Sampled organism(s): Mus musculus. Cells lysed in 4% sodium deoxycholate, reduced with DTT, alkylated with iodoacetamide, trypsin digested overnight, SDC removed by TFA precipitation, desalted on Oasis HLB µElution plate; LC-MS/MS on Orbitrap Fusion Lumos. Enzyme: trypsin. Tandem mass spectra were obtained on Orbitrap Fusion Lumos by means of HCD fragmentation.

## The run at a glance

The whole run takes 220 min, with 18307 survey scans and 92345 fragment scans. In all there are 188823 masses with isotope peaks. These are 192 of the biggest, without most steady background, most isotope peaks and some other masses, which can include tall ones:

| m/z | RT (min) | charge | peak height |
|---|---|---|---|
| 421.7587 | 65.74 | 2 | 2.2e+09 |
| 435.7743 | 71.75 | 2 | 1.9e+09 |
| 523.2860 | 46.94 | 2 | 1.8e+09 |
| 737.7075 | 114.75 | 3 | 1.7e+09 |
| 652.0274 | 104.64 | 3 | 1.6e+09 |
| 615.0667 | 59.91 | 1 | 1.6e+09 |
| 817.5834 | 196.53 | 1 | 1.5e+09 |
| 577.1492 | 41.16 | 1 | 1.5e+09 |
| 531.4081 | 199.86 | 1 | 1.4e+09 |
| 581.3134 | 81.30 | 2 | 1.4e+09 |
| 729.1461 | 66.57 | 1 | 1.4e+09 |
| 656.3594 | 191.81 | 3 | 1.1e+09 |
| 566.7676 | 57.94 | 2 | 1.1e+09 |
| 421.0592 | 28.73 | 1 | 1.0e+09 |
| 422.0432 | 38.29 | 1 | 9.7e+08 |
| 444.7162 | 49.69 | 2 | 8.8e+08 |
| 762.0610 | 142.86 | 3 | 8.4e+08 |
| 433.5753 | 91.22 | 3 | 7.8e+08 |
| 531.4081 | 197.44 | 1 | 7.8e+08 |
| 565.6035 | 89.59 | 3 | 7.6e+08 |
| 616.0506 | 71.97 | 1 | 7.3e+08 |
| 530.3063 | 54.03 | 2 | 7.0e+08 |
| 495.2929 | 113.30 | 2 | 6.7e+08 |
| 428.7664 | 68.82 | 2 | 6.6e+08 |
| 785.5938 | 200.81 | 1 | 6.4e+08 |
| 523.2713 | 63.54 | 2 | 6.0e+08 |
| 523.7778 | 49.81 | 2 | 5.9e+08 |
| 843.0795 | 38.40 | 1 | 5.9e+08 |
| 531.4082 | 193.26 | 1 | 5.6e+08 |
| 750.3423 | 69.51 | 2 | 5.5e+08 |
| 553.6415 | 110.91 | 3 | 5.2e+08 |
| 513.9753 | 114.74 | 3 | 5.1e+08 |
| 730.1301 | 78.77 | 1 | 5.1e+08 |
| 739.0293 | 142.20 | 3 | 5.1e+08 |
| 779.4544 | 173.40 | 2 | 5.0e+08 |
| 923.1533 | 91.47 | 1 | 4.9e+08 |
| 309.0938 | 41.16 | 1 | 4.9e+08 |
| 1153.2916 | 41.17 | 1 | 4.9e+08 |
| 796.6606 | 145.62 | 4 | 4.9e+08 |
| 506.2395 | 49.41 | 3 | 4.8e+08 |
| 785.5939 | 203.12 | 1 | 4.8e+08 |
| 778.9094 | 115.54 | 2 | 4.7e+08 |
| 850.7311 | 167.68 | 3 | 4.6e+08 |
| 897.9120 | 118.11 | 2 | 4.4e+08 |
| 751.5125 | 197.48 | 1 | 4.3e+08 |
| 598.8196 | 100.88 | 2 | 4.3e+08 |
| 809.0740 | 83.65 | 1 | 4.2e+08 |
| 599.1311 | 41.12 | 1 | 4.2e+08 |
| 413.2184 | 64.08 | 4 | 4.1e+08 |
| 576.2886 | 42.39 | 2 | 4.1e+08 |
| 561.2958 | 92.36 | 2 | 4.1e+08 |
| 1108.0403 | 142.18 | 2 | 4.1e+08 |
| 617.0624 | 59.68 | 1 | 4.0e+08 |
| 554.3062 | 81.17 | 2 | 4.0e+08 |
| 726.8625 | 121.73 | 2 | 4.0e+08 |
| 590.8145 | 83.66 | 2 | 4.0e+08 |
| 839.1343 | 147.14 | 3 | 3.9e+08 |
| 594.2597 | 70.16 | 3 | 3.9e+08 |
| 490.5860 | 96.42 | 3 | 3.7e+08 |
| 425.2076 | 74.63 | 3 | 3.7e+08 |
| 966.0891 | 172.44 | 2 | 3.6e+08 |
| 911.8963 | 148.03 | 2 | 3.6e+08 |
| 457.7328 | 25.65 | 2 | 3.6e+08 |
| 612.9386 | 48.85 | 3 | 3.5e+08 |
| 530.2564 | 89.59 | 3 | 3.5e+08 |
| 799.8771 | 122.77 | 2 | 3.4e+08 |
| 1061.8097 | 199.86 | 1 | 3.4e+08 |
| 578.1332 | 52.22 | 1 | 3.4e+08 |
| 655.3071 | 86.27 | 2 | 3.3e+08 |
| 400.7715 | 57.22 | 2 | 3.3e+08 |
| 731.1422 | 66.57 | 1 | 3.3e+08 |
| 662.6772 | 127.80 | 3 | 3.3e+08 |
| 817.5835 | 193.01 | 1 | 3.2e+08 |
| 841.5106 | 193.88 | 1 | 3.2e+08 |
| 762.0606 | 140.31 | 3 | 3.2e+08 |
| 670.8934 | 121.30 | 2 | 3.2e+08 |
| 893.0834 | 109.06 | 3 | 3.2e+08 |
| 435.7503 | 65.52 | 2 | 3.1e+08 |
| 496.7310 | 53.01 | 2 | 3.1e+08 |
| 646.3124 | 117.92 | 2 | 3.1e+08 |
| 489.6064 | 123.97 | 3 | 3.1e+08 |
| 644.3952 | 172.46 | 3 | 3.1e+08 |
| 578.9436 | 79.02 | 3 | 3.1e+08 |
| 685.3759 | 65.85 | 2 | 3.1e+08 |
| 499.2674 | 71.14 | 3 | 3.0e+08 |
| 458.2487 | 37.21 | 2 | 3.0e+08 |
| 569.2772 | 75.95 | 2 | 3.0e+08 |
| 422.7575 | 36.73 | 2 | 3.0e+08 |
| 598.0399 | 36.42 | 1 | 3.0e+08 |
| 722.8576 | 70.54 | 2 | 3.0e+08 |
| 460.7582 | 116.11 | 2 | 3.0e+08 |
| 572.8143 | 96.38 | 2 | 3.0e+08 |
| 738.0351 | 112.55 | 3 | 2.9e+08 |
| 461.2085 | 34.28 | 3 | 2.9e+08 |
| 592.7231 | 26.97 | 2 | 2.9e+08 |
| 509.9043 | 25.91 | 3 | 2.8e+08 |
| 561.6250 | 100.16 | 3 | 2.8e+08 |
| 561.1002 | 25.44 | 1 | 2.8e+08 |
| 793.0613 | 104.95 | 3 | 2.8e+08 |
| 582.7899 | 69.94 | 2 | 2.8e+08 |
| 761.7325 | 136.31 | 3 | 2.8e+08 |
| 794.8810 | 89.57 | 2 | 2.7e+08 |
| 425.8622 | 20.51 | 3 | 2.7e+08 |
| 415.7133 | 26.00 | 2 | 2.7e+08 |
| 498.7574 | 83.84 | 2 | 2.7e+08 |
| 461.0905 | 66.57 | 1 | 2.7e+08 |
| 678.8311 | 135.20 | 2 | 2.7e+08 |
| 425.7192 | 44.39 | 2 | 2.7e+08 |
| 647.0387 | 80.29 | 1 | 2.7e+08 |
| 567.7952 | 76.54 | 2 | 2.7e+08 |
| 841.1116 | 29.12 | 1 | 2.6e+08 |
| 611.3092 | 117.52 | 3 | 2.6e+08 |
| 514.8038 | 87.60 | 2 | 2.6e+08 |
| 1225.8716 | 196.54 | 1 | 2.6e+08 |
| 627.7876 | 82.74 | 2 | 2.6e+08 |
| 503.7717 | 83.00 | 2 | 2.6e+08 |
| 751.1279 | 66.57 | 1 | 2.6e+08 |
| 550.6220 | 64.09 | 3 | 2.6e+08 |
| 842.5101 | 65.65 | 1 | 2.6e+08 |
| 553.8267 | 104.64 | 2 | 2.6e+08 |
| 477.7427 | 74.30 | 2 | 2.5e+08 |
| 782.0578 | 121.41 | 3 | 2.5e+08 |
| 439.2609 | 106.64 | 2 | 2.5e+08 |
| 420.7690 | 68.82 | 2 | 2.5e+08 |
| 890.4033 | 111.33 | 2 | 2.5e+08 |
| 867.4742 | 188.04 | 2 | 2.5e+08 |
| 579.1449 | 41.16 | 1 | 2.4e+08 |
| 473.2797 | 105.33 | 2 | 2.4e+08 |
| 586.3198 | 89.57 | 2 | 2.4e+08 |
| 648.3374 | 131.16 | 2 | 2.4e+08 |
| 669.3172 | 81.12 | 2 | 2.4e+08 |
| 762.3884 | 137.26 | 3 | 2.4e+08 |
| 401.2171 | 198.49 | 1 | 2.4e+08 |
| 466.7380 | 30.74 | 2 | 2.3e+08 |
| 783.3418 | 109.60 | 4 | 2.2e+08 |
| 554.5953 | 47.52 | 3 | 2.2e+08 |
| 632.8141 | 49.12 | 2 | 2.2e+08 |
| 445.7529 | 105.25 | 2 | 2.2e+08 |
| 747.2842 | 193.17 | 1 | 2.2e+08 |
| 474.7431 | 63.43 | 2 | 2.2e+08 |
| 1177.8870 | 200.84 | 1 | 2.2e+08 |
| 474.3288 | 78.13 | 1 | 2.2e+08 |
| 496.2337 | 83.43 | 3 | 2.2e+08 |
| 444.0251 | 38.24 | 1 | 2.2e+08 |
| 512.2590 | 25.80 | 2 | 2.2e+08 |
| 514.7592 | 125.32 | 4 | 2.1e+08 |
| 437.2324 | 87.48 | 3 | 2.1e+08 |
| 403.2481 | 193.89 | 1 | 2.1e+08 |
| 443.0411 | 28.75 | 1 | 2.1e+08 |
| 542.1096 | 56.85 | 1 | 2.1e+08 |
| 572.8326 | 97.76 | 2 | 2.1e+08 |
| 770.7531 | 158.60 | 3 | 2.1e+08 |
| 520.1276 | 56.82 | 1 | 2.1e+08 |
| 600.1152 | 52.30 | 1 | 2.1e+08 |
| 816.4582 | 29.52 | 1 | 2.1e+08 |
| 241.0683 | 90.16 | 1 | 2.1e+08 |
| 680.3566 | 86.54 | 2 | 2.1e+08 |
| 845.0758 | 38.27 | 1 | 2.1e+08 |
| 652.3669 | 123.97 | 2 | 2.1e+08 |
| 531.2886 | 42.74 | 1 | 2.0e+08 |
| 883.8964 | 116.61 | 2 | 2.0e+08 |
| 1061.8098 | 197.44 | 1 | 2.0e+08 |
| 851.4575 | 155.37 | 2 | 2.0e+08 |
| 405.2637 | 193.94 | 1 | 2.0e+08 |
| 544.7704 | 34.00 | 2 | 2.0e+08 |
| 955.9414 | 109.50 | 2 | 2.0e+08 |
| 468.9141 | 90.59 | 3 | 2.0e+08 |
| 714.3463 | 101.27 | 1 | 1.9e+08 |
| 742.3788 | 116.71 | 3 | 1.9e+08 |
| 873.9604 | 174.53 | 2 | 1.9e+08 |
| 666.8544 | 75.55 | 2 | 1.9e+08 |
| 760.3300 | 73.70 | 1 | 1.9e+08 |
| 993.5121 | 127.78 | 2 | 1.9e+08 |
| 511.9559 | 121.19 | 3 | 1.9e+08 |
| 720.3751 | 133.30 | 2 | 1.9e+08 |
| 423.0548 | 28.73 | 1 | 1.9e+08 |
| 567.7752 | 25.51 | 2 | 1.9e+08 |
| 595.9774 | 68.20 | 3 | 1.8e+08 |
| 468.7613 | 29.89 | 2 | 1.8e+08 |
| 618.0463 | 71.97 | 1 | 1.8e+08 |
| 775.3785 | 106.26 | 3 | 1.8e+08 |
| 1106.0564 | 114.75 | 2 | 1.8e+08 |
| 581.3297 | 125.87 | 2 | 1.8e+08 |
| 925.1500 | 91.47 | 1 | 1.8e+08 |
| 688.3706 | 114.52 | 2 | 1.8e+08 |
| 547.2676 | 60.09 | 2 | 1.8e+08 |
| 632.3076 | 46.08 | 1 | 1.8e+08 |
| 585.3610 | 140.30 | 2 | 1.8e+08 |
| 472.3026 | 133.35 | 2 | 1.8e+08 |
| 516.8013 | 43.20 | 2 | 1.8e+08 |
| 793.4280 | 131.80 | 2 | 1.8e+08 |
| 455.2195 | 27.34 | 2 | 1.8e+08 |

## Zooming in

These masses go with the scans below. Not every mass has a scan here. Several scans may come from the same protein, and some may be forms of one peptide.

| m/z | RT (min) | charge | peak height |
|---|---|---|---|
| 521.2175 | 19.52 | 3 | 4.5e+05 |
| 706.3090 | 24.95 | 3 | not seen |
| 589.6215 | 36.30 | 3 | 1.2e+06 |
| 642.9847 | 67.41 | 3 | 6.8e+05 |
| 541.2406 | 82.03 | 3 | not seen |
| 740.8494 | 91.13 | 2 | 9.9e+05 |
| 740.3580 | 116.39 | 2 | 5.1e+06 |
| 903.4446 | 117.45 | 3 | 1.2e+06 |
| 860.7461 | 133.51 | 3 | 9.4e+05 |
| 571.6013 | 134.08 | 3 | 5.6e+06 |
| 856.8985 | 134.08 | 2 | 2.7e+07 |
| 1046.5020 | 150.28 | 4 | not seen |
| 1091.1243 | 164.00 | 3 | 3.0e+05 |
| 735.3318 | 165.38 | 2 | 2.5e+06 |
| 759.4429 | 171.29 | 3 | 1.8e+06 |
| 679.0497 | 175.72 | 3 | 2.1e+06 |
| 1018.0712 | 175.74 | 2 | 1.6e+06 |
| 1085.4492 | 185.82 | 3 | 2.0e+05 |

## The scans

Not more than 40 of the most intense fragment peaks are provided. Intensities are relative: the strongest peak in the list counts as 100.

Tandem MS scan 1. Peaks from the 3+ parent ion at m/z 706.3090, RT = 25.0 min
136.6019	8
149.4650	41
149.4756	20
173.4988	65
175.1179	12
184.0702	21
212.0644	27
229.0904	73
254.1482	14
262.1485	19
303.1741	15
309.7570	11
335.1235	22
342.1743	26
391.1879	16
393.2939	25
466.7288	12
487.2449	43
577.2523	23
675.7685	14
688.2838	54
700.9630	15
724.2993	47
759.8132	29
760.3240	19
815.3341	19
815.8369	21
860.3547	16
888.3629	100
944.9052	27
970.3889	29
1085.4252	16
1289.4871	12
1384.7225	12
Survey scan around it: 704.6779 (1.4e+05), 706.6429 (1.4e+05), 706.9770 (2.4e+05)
Peak assignments:
m/z 487.2449: y4
m/z 970.3889: y8
m/z 1085.4252: y9 +N[+0.9840]
m/z 675.7685: y11(2+) +HQ
m/z 724.2993: y12(2+) +P
m/z 759.8132: y13(2+) +A
m/z 888.3629: y16(2+) +GAE
m/z 944.9052: y17(2+) +L
m/z 229.0904: b2 +NN
m/z 342.1743: b3 +L
m/z 815.8369: b15(2+)
m/z 815.3341: y14-18(2+)
m/z 212.0644: b2-17
Peptide: NNLGAEAPHQN[+0.9840]GEC[+57.0215]HPNEK
Probability correct: 0.90
Source protein: Heat shock protein 105 kDa (Hsph1, Q61699)

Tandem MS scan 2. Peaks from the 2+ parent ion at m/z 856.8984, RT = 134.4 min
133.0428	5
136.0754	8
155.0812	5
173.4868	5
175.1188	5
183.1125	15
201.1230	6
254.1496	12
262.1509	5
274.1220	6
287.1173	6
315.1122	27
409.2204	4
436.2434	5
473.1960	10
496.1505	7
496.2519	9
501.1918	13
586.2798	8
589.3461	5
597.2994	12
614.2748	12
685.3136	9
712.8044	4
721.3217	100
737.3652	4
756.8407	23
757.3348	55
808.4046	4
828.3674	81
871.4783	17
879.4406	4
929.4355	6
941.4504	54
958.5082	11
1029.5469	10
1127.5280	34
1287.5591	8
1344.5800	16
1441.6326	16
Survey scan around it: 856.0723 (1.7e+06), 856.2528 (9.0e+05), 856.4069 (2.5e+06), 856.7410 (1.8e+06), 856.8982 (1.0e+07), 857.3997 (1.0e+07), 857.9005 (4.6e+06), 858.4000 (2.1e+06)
Peak assignments:
m/z 175.1188: y1 +R
m/z 262.1509: y2 +S
m/z 409.2204: y3 +F
m/z 496.2519: y4 +S
m/z 597.2994: y5 +T
m/z 757.3348: y6 +C[+57.0215]
m/z 828.3674: y7 +A
m/z 941.4504: y8 +L
m/z 1127.5280: y9 +W
m/z 1287.5591: y10 +C[+57.0215]
m/z 1344.5800: y11 +G
m/z 1441.6326: y12 +P
m/z 721.3217: y12(2+)
m/z 756.8407: y13(2+) +A
m/z 201.1230: b2 +LS
m/z 712.8044: y12-17(2+)
m/z 183.1125: b2-18
m/z 254.1496: b3-18
m/z 155.0812: PG internal
m/z 315.1122: PGC[+57.0215] internal
m/z 501.1918: PGC[+57.0215]W internal
m/z 614.2748: PGC[+57.0215]WL internal
m/z 685.3136: PGC[+57.0215]WLA internal
m/z 133.0428: immonium C(cam)
Peptide: LSAPGC[+57.0215]WLAC[+57.0215]TSFSR
Probability correct: 0.99
Source protein: Proteolipid protein 2 (Plp2, Q9R1Q7)

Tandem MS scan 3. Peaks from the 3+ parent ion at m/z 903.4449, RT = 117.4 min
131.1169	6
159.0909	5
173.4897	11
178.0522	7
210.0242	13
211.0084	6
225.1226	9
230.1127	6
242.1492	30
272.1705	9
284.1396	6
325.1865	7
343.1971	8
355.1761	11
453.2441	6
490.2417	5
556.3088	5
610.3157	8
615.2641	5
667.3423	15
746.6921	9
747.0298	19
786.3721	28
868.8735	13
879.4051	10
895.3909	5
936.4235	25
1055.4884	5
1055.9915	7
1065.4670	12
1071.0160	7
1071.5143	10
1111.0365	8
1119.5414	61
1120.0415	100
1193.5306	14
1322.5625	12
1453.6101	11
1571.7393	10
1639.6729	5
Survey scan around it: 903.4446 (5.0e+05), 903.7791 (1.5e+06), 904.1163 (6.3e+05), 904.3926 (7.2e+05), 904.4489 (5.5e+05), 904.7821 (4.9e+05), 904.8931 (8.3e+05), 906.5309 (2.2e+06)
Peak assignments:
m/z 610.3157: y4
m/z 1571.7393: y13
m/z 786.3721: y13(2+)
m/z 1071.0160: y19(2+)
m/z 1119.5414: y20(2+) +P
m/z 242.1492: b2 +LQ
m/z 343.1971: b3 +T
m/z 490.2417: y8-17(2+)
m/z 1111.0365: y20-17(2+)
m/z 225.1226: b2-17
m/z 325.1865: b3-18
m/z 453.2441: b4-18
m/z 1071.5143: y19(2+) M+1
m/z 1120.0415: y20(2+) M+1
Peptide: LQTQPPSLSGQPPMYSGTLDC[+57.0215]FRK
Probability correct: 0.90
Source protein: Mitochondrial carnitine/acylcarnitine carrier protein (Slc25a20, Q9Z2Z6)
Probably co-isolated: APWMEQEGPEYWER, 2+, precursor 904.39. Ions: b3 355.1761, b5 615.2641, y6 879.4051, y7 936.4235, y8 1065.4670, y9 1193.5306, y10 1322.5625, y11 1453.6101

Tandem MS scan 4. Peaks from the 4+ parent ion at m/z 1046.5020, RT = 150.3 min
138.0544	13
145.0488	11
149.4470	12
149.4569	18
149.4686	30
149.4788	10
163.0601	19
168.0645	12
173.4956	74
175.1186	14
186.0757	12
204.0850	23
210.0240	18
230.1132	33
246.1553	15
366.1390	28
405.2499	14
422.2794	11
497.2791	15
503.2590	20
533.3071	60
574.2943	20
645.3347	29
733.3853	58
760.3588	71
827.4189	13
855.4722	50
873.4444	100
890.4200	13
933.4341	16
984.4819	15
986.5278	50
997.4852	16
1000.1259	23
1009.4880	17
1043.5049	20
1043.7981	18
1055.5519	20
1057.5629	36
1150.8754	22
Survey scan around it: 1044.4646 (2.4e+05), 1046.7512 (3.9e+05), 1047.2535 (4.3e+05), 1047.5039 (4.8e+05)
Peak assignments:
m/z 175.1186: y1 +R
m/z 246.1553: y2 +A
m/z 503.2590: y4 +QE
m/z 574.2943: y5 +A
m/z 645.3347: y6 +A
m/z 760.3588: y7 +D
m/z 873.4444: y8 +I
m/z 986.5278: y9 +I
m/z 1057.5629: y10 +A
m/z 1150.8754: y31(3+)
m/z 733.3853: b7
m/z 1055.5519: b10 +PPQ
m/z 1009.4880: b19-18(2+)
m/z 230.1132: TQ internal
m/z 405.2499: PPPL internal
m/z 533.3071: PPPLQ internal
Peptide: EAPPPLQPPQPPSPTEDEKMPPYDEETQAIIDAAQEAR
Probability correct: 0.90
Source protein: Glucosidase 2 subunit beta (Prkcsh, O08795)

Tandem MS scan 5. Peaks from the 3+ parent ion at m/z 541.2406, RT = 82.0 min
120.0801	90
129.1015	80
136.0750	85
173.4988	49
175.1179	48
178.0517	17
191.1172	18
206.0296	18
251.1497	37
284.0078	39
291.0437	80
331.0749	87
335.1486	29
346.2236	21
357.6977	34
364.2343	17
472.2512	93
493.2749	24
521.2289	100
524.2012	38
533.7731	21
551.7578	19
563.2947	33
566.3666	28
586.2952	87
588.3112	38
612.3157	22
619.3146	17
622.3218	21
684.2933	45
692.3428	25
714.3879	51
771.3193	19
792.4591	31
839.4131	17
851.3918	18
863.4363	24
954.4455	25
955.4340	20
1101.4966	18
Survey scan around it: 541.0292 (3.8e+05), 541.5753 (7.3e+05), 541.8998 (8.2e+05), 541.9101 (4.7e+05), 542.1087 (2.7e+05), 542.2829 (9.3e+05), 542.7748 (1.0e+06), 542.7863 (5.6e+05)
Peak assignments:
m/z 175.1179: y1 +R
m/z 335.1486: y2 +C[+57.0215]
m/z 521.2289: y3 +W
m/z 684.2933: y4 +Y
m/z 771.3193: y5 +S
m/z 251.1497: b2 +HL
m/z 364.2343: b3 +L
m/z 493.2749: b4 +E
m/z 622.3218: b5 +E
m/z 851.3918: b8 +DGG
m/z 1101.4966: b10 +SY
m/z 346.2236: b3-18
m/z 136.0750: immonium Y
Peptide: HLLEEDGGSYWC[+57.0215]R
Probability correct: 0.99
Source protein: Embigin (Emb, P21995)

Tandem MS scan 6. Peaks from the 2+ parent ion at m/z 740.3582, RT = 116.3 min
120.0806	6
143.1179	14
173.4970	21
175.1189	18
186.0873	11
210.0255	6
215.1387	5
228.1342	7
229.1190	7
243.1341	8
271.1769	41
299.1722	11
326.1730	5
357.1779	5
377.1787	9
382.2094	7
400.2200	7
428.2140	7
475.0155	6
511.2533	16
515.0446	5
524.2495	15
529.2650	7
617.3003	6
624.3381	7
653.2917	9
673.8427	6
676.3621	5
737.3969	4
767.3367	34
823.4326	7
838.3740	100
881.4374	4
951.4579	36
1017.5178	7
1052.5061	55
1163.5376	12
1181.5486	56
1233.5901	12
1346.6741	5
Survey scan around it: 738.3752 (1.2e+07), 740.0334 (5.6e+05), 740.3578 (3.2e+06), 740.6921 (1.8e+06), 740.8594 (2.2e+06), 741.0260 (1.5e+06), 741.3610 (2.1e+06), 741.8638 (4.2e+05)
Peak assignments:
m/z 175.1189: y1 +R
m/z 377.1787: y3 +SD
m/z 524.2495: y4 +F
m/z 653.2917: y5 +E
m/z 767.3367: y6 +N
m/z 838.3740: y7 +A
m/z 951.4579: y8 +I
m/z 1052.5061: y9 +T
m/z 1181.5486: y10 +E
m/z 186.0873: b3 +AGG
m/z 299.1722: b4 +I
m/z 428.2140: b5 +E
m/z 529.2650: b6 +T
m/z 1163.5376: y10-18
m/z 511.2533: b6-18
m/z 624.3381: b7-18
m/z 271.1769: a4
m/z 400.2200: a5
m/z 215.1387: TI internal
m/z 228.1342: GGI internal
m/z 243.1341: IE internal
m/z 357.1779: GGIE internal
m/z 120.0806: immonium F
Peptide: AGGIETIANEFSDR
Probability correct: 0.99
Source protein: Heat shock protein 105 kDa (Hsph1, Q61699)

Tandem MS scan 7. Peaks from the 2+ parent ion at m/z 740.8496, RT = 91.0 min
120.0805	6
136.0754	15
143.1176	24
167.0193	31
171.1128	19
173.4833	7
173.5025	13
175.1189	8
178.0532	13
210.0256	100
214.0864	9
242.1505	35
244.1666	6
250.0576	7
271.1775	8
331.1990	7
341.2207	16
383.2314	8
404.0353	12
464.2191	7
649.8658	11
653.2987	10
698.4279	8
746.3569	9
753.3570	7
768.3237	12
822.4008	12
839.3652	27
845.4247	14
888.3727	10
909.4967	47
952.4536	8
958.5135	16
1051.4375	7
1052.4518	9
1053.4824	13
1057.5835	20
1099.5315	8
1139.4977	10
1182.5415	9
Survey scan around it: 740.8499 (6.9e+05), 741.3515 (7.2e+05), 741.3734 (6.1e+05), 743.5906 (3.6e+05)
Relative to scan 6, the neutral mass is about 0.98 Da heavier. Shared peaks include scan 6's y1 and y5. Shifted by that mass: that scan's y6 to 768.3237, y7 to 839.3652, y8 to 952.4536, y9 to 1053.4824, y10 to 1182.5415.
Peak assignments:
m/z 175.1189: y1 +R
m/z 653.2987: y5
m/z 768.3237: y6 +N[+0.9840]
m/z 839.3652: y7 +A
m/z 952.4536: y8 +I
m/z 1053.4824: y9 +T
m/z 1182.5415: y10 +E
m/z 120.0805: immonium F
Peptide: AGGIETIAN[+0.9840]EFSDR
Probability correct: 0.98
Source protein: Heat shock protein 105 kDa (Hsph1, Q61699)

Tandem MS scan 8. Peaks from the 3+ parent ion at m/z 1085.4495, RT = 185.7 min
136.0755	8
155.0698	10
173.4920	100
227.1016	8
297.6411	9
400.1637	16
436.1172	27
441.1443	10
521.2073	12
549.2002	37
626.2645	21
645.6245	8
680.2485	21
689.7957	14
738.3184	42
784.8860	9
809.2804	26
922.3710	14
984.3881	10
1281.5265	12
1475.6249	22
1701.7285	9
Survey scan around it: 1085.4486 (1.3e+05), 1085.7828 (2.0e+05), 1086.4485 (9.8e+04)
Peak assignments:
m/z 984.3881: y9
m/z 1281.5265: y12 +PEA
m/z 689.7957: y13(2+) +P
m/z 1475.6249: y14 +P
m/z 738.3184: y14(2+)
m/z 1701.7285: y16 +PE
m/z 436.1172: b3 +C[+39.9949]EY
m/z 549.2002: b4 +L
m/z 680.2485: b5 +M
m/z 809.2804: b6 +E
m/z 922.3710: b7 +L
m/z 521.2073: a4
m/z 227.1016: PE internal
m/z 400.1637: PAAC[+57.0215] internal
m/z 626.2645: PAAC[+57.0215]PE internal
m/z 136.0755: immonium Y
Peptide: C[+39.9949]EYLMELMTPAAC[+57.0215]PEPPPEAPSDGDHDEL
Probability correct: 0.40
Source protein: Glucosidase 2 subunit beta (Prkcsh, O08795), if the peptide is right

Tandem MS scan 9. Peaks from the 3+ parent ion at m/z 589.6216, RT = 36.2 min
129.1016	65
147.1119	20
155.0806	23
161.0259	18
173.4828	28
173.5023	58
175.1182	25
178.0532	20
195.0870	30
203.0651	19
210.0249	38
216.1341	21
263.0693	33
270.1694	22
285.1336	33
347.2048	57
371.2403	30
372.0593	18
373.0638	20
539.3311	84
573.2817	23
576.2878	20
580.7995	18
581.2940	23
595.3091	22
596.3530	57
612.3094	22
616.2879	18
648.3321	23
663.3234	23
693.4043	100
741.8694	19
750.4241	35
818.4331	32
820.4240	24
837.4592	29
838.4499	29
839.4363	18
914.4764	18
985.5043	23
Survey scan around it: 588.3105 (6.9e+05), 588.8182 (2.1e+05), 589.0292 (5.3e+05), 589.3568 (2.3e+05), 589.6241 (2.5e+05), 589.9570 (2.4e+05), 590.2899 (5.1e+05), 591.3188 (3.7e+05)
Peak assignments:
m/z 175.1182: y1 +R
m/z 371.2403: y3 +PV
m/z 539.3311: y5 +PA
m/z 270.1694: y5(2+)
m/z 596.3530: y6 +G
m/z 693.4043: y7 +P
m/z 347.2048: y7(2+)
m/z 750.4241: y8 +G
m/z 837.4592: y9 +S
m/z 576.2878: y12(2+) +PGC[+57.0215]
m/z 203.0651: b2 +SD
m/z 616.2879: b6
m/z 820.4240: y9-17
m/z 155.0806: PG internal
m/z 216.1341: SK internal
Peptide: SDSKPTPGC[+57.0215]SGPGPAPVR
Probability correct: 0.99
Source protein: tRNA-splicing endonuclease subunit SEN15 (Tsen15, G3X8S8)

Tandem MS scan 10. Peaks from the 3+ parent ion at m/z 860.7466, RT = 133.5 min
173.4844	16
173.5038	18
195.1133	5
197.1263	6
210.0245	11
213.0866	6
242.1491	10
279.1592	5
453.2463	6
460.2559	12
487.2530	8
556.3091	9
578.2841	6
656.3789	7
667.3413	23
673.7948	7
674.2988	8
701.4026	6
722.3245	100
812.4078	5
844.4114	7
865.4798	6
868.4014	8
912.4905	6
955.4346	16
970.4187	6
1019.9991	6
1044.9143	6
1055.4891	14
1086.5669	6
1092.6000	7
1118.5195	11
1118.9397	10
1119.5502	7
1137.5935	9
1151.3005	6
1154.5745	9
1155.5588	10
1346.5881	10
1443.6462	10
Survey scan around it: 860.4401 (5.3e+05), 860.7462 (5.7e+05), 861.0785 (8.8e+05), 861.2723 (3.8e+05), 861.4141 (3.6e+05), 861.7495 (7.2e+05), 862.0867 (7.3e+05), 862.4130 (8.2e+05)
Against scan 3, this peptide measures about 128.09 Da lighter. Shared peaks include scan 3's b2. Moved by the same mass, divided by the ion's charge: that scan's y13 to 1443.6462 (y12 here), y13(2+) to 722.3245 (y12(2+) here), y20(2+) to 1055.4891 (y19(2+) here).
Peak assignments:
m/z 868.4014: y7
m/z 955.4346: y8 +S
m/z 1346.5881: y11 +PMY
m/z 673.7948: y11(2+)
m/z 1443.6462: y12 +P
m/z 722.3245: y12(2+)
m/z 1055.4891: y19(2+)
m/z 242.1491: b2 +LQ
m/z 865.4798: b8
m/z 1137.5935: b11 +SGQ
m/z 453.2463: b4-18
m/z 195.1133: PP internal
m/z 674.2988: y11(2+) M+1
Peptide: LQTQPPSLSGQPPMYSGTLDC[+57.0215]FR
Probability correct: 0.90
Source protein: Mitochondrial carnitine/acylcarnitine carrier protein (Slc25a20, Q9Z2Z6)

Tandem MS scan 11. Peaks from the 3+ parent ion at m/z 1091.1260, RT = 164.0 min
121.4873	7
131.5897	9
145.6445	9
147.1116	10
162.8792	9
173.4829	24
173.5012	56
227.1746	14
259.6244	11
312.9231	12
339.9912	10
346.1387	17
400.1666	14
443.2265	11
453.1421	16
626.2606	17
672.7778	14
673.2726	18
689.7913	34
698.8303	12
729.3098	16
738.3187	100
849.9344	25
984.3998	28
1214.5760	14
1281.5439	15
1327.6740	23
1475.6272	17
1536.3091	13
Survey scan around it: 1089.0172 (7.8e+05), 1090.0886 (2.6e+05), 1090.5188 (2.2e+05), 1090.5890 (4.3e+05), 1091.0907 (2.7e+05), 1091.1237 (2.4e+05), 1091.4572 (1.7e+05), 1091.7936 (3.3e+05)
Peak assignments:
m/z 984.3998: y9
m/z 1281.5439: y12 +PEA
m/z 689.7913: y13(2+) +P
m/z 1475.6272: y14 +P
m/z 738.3187: y14(2+)
m/z 453.1421: b3 +C[+57.0215]EY
m/z 729.3098: y14-18(2+)
m/z 400.1666: PAAC[+57.0215] internal
m/z 626.2606: PAAC[+57.0215]PE internal
Peptide: C[+57.0215]EYLMELMTPAAC[+57.0215]PEPPPEAPSDGDHDEL
Probability correct: 0.60
Source protein: Glucosidase 2 subunit beta (Prkcsh, O08795), if the peptide is right

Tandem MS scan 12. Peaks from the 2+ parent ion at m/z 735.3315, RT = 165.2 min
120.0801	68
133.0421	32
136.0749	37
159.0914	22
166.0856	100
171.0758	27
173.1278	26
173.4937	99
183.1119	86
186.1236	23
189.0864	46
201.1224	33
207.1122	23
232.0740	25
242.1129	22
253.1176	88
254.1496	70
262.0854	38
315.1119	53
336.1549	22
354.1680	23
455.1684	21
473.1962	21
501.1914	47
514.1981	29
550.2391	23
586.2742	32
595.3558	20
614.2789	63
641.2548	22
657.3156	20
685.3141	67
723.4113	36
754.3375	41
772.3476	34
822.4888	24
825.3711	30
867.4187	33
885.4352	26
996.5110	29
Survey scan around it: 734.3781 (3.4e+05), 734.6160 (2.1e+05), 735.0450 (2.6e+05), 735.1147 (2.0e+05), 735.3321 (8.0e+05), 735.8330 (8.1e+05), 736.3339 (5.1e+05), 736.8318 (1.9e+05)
Against scan 2, the neutral mass is about 243.13 Da lighter. The peaks in common include scan 2's b2. Moved by the same mass: that scan's y3 to 166.0856 (y1 here), y4 to 253.1176 (y2 here), y5 to 354.1680 (y3 here), y6 to 514.1981 (y4 here).
Peak assignments:
m/z 166.0856: y1 +F
m/z 253.1176: y2 +S
m/z 354.1680: y3 +T
m/z 514.1981: y4 +C[+57.0215]
m/z 201.1224: b2 +LS
m/z 586.2742: b6
m/z 772.3476: b7 +W
m/z 885.4352: b8 +L
m/z 336.1549: y3-18
m/z 183.1119: b2-18
m/z 254.1496: b3-18
m/z 754.3375: b7-18
m/z 867.4187: b8-18
m/z 173.1278: a2
m/z 171.0758: TS-18 internal
m/z 189.0864: TS internal
m/z 232.0740: AC[+57.0215] internal
m/z 262.0854: C[+57.0215]T internal
m/z 315.1119: PGC[+57.0215] internal
m/z 501.1914: PGC[+57.0215]W internal
m/z 614.2789: PGC[+57.0215]WL internal
m/z 685.3141: PGC[+57.0215]WLA internal
m/z 120.0801: immonium F
m/z 133.0421: immonium C(cam)
m/z 159.0914: immonium W
Peptide: LSAPGC[+57.0215]WLAC[+57.0215]TSF
Probability correct: 0.99
Source protein: Proteolipid protein 2 (Plp2, Q9R1Q7)

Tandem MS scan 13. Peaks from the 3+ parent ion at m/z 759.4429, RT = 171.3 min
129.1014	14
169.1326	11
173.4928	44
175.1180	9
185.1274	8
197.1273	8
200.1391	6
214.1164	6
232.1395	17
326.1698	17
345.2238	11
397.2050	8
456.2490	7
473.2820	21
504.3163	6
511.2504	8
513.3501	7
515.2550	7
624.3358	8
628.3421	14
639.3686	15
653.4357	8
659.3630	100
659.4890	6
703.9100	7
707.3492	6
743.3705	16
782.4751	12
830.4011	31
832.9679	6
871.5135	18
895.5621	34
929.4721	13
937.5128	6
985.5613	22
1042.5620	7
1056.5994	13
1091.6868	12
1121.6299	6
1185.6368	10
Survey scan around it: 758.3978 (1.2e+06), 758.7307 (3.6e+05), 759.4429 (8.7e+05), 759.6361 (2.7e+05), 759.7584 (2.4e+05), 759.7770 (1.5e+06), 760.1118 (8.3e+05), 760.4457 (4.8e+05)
Peak assignments:
m/z 175.1180: y1 +R
m/z 232.1395: y2 +G
m/z 345.2238: y3 +L
m/z 473.2820: y4 +Q
m/z 659.3630: y5 +W
m/z 871.5135: y7 +LV
m/z 985.5613: y8 +N
m/z 1056.5994: y9 +A
m/z 1185.6368: y10 +E
m/z 653.4357: b6
m/z 782.4751: b7 +E
m/z 895.5621: b8 +L
m/z 1091.6868: b10 +PV
m/z 169.1326: PV-28 internal
m/z 197.1273: PV internal
m/z 214.1164: VN internal
m/z 326.1698: PVE internal
m/z 397.2050: PVEA internal
m/z 511.2504: PVEAN internal
m/z 624.3358: PVEANL internal
Peptide: IKVVNVELPVEANLVWQLGR
Probability correct: 0.99
Source protein: Heat shock protein 105 kDa (Hsph1, Q61699)

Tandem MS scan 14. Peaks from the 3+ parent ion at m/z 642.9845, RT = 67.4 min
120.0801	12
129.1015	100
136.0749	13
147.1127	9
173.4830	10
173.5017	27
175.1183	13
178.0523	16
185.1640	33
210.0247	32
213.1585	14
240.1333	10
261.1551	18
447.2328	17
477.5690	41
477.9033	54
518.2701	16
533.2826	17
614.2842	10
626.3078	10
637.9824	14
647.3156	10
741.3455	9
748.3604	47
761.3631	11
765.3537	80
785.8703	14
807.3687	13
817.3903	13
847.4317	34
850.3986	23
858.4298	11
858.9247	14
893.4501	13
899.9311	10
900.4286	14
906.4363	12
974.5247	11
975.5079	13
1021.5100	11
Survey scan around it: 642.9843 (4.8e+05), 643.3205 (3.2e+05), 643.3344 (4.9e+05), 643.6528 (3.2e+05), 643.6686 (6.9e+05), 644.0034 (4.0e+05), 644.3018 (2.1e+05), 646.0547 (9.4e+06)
Peak assignments:
m/z 175.1183: y1 +R
m/z 765.3537: y6
m/z 893.4501: y7 +K
m/z 447.2328: y7(2+)
m/z 1021.5100: y8 +Q
m/z 626.3078: y10(2+) +MV
m/z 785.8703: y13(2+) +GFD
m/z 850.3986: y14(2+) +E
m/z 899.9311: y15(2+) +V
m/z 807.3687: b7
m/z 906.4363: b8 +V
m/z 748.3604: y12-18(2+)
m/z 120.0801: immonium F
m/z 136.0749: immonium Y
m/z 900.4286: y15(2+) M+1
Peptide: KVEGFDMVQKPSNYER
Probability correct: 0.99
Source protein: Perilipin-2 (Plin2, P43883)

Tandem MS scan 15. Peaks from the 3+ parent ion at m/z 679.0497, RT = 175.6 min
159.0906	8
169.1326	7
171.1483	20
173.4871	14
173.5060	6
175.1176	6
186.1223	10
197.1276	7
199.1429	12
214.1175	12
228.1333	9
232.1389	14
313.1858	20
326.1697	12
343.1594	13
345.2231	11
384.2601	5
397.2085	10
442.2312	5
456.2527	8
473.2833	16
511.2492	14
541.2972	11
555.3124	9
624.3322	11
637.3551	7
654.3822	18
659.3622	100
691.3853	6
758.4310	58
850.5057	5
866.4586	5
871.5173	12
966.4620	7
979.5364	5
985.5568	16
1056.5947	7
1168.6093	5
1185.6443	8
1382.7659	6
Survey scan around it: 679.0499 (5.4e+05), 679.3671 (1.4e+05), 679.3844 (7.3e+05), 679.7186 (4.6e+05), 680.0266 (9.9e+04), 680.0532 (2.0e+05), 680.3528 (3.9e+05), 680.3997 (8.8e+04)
Against scan 13, the neutral mass is about 241.18 Da lighter. Recurring here: scan 13's y2, y3, y4, y5, y7, y8, y9 and y10. Shifted by that mass: scan 13's b7 to 541.2972 (b5 here), b8 to 654.3822 (b6 here), b10 to 850.5057 (b8 here).
Peak assignments:
m/z 175.1176: y1 +R
m/z 232.1389: y2 +G
m/z 345.2231: y3 +L
m/z 473.2833: y4 +Q
m/z 659.3622: y5 +W
m/z 758.4310: y6 +V
m/z 871.5173: y7 +L
m/z 985.5568: y8 +N
m/z 1056.5947: y9 +A
m/z 1185.6443: y10 +E
m/z 691.3853: y12(2+) +PV
m/z 199.1429: b2 +VV
m/z 313.1858: b3 +N
m/z 541.2972: b5 +VE
m/z 654.3822: b6 +L
m/z 850.5057: b8 +PV
m/z 979.5364: b9 +E
m/z 456.2527: y4-17
m/z 1168.6093: y10-17
m/z 637.3551: b6-17
m/z 171.1483: a2
m/z 169.1326: PV-28 internal
m/z 186.1223: VN-28 internal
m/z 197.1276: PV internal
m/z 214.1175: VN internal
m/z 228.1333: NL internal
m/z 326.1697: PVE internal
m/z 343.1594: NVE internal
m/z 397.2085: PVEA internal
m/z 442.2312: VNVE internal
m/z 511.2492: PVEAN internal
m/z 624.3322: PVEANL internal
m/z 159.0906: immonium W
Peptide: VVNVELPVEANLVWQLGR
Probability correct: 0.99
Source protein: Heat shock protein 105 kDa (Hsph1, Q61699)

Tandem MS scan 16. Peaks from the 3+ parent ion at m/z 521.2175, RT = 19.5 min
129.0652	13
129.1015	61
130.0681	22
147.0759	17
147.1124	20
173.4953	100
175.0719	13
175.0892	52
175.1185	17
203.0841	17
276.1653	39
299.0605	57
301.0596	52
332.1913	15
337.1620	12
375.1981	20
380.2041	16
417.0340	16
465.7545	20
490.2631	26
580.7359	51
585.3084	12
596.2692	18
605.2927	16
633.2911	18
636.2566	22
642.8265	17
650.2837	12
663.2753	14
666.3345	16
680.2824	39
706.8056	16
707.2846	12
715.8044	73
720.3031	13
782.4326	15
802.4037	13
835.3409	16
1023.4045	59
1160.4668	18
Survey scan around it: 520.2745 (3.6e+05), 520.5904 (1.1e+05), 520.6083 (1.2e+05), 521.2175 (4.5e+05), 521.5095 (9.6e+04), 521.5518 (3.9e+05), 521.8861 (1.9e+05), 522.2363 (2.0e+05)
Peak assignments:
m/z 147.1124: y1 +K
m/z 680.2824: y11(2+)
m/z 715.8044: y12(2+) +A
m/z 203.0841: b2 +MA
m/z 129.1015: y1-18
m/z 706.8056: y12-18(2+)
m/z 707.2846: y12-17(2+)
m/z 175.0892: a2
Peptide: MAFM[+15.9949]PPGYEEDMK
Probability correct: 0.20
Alternative assignments: MAFMPPGYEEDM[+15.9949]K [0.05]
Source protein: Uncharacterized protein (Naa15, Q8C5M5), if the peptide is right

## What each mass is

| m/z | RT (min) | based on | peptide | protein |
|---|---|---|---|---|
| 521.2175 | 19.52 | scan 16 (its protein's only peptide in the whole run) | MAFM[+15.9949]PPGYEEDMK (only a guess) | Naa15, if the peptide is right (rests on one peptide) |
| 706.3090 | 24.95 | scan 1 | NNLGAEAPHQN[+0.9840]GEC[+57.0215]HPNEK | Hsph1 |
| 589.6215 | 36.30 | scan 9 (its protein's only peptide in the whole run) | SDSKPTPGC[+57.0215]SGPGPAPVR | Tsen15 (rests on one peptide) |
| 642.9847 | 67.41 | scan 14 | KVEGFDMVQKPSNYER | Plin2 |
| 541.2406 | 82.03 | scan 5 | HLLEEDGGSYWC[+57.0215]R | Emb |
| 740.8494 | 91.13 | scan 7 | AGGIETIAN[+0.9840]EFSDR | Hsph1 |
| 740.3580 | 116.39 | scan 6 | AGGIETIANEFSDR | Hsph1 |
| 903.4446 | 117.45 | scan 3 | LQTQPPSLSGQPPMYSGTLDC[+57.0215]FRK | Slc25a20 |
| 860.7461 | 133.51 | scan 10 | LQTQPPSLSGQPPMYSGTLDC[+57.0215]FR | Slc25a20 |
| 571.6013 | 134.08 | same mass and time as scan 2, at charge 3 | LSAPGC[+57.0215]WLAC[+57.0215]TSFSR | Plp2 |
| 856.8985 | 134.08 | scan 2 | LSAPGC[+57.0215]WLAC[+57.0215]TSFSR | Plp2 |
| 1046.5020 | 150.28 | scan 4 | EAPPPLQPPQPPSPTEDEKMPPYDEETQAIIDAAQEAR | Prkcsh |
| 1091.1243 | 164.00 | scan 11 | C[+57.0215]EYLMELMTPAAC[+57.0215]PEPPPEAPSDGDHDEL (uncertain) | Prkcsh, if the peptide is right |
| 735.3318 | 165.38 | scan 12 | LSAPGC[+57.0215]WLAC[+57.0215]TSF | Plp2 |
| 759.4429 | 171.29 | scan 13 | IKVVNVELPVEANLVWQLGR | Hsph1 |
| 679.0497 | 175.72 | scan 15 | VVNVELPVEANLVWQLGR | Hsph1 |
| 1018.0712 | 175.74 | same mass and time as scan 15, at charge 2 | VVNVELPVEANLVWQLGR | Hsph1 |
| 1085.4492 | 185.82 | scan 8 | C[+39.9949]EYLMELMTPAAC[+57.0215]PEPPPEAPSDGDHDEL (only a guess) | Prkcsh, if the peptide is right |

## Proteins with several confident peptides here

- Scans 1, 6, 7, 13 and 15: 4 peptides of Heat shock protein 105 kDa (Hsph1, Q61699). These scans cover residues 20-33, 590-609 and 832-850 of its 858 residues.
- Scans 2 and 12: 2 peptides of Proteolipid protein 2 (Plp2, Q9R1Q7). These scans cover residues 7-21 of its 152 residues.
- Scans 3 and 10: 2 peptides of Mitochondrial carnitine/acylcarnitine carrier protein (Slc25a20, Q9Z2Z6). These scans cover residues 38-61 of its 301 residues.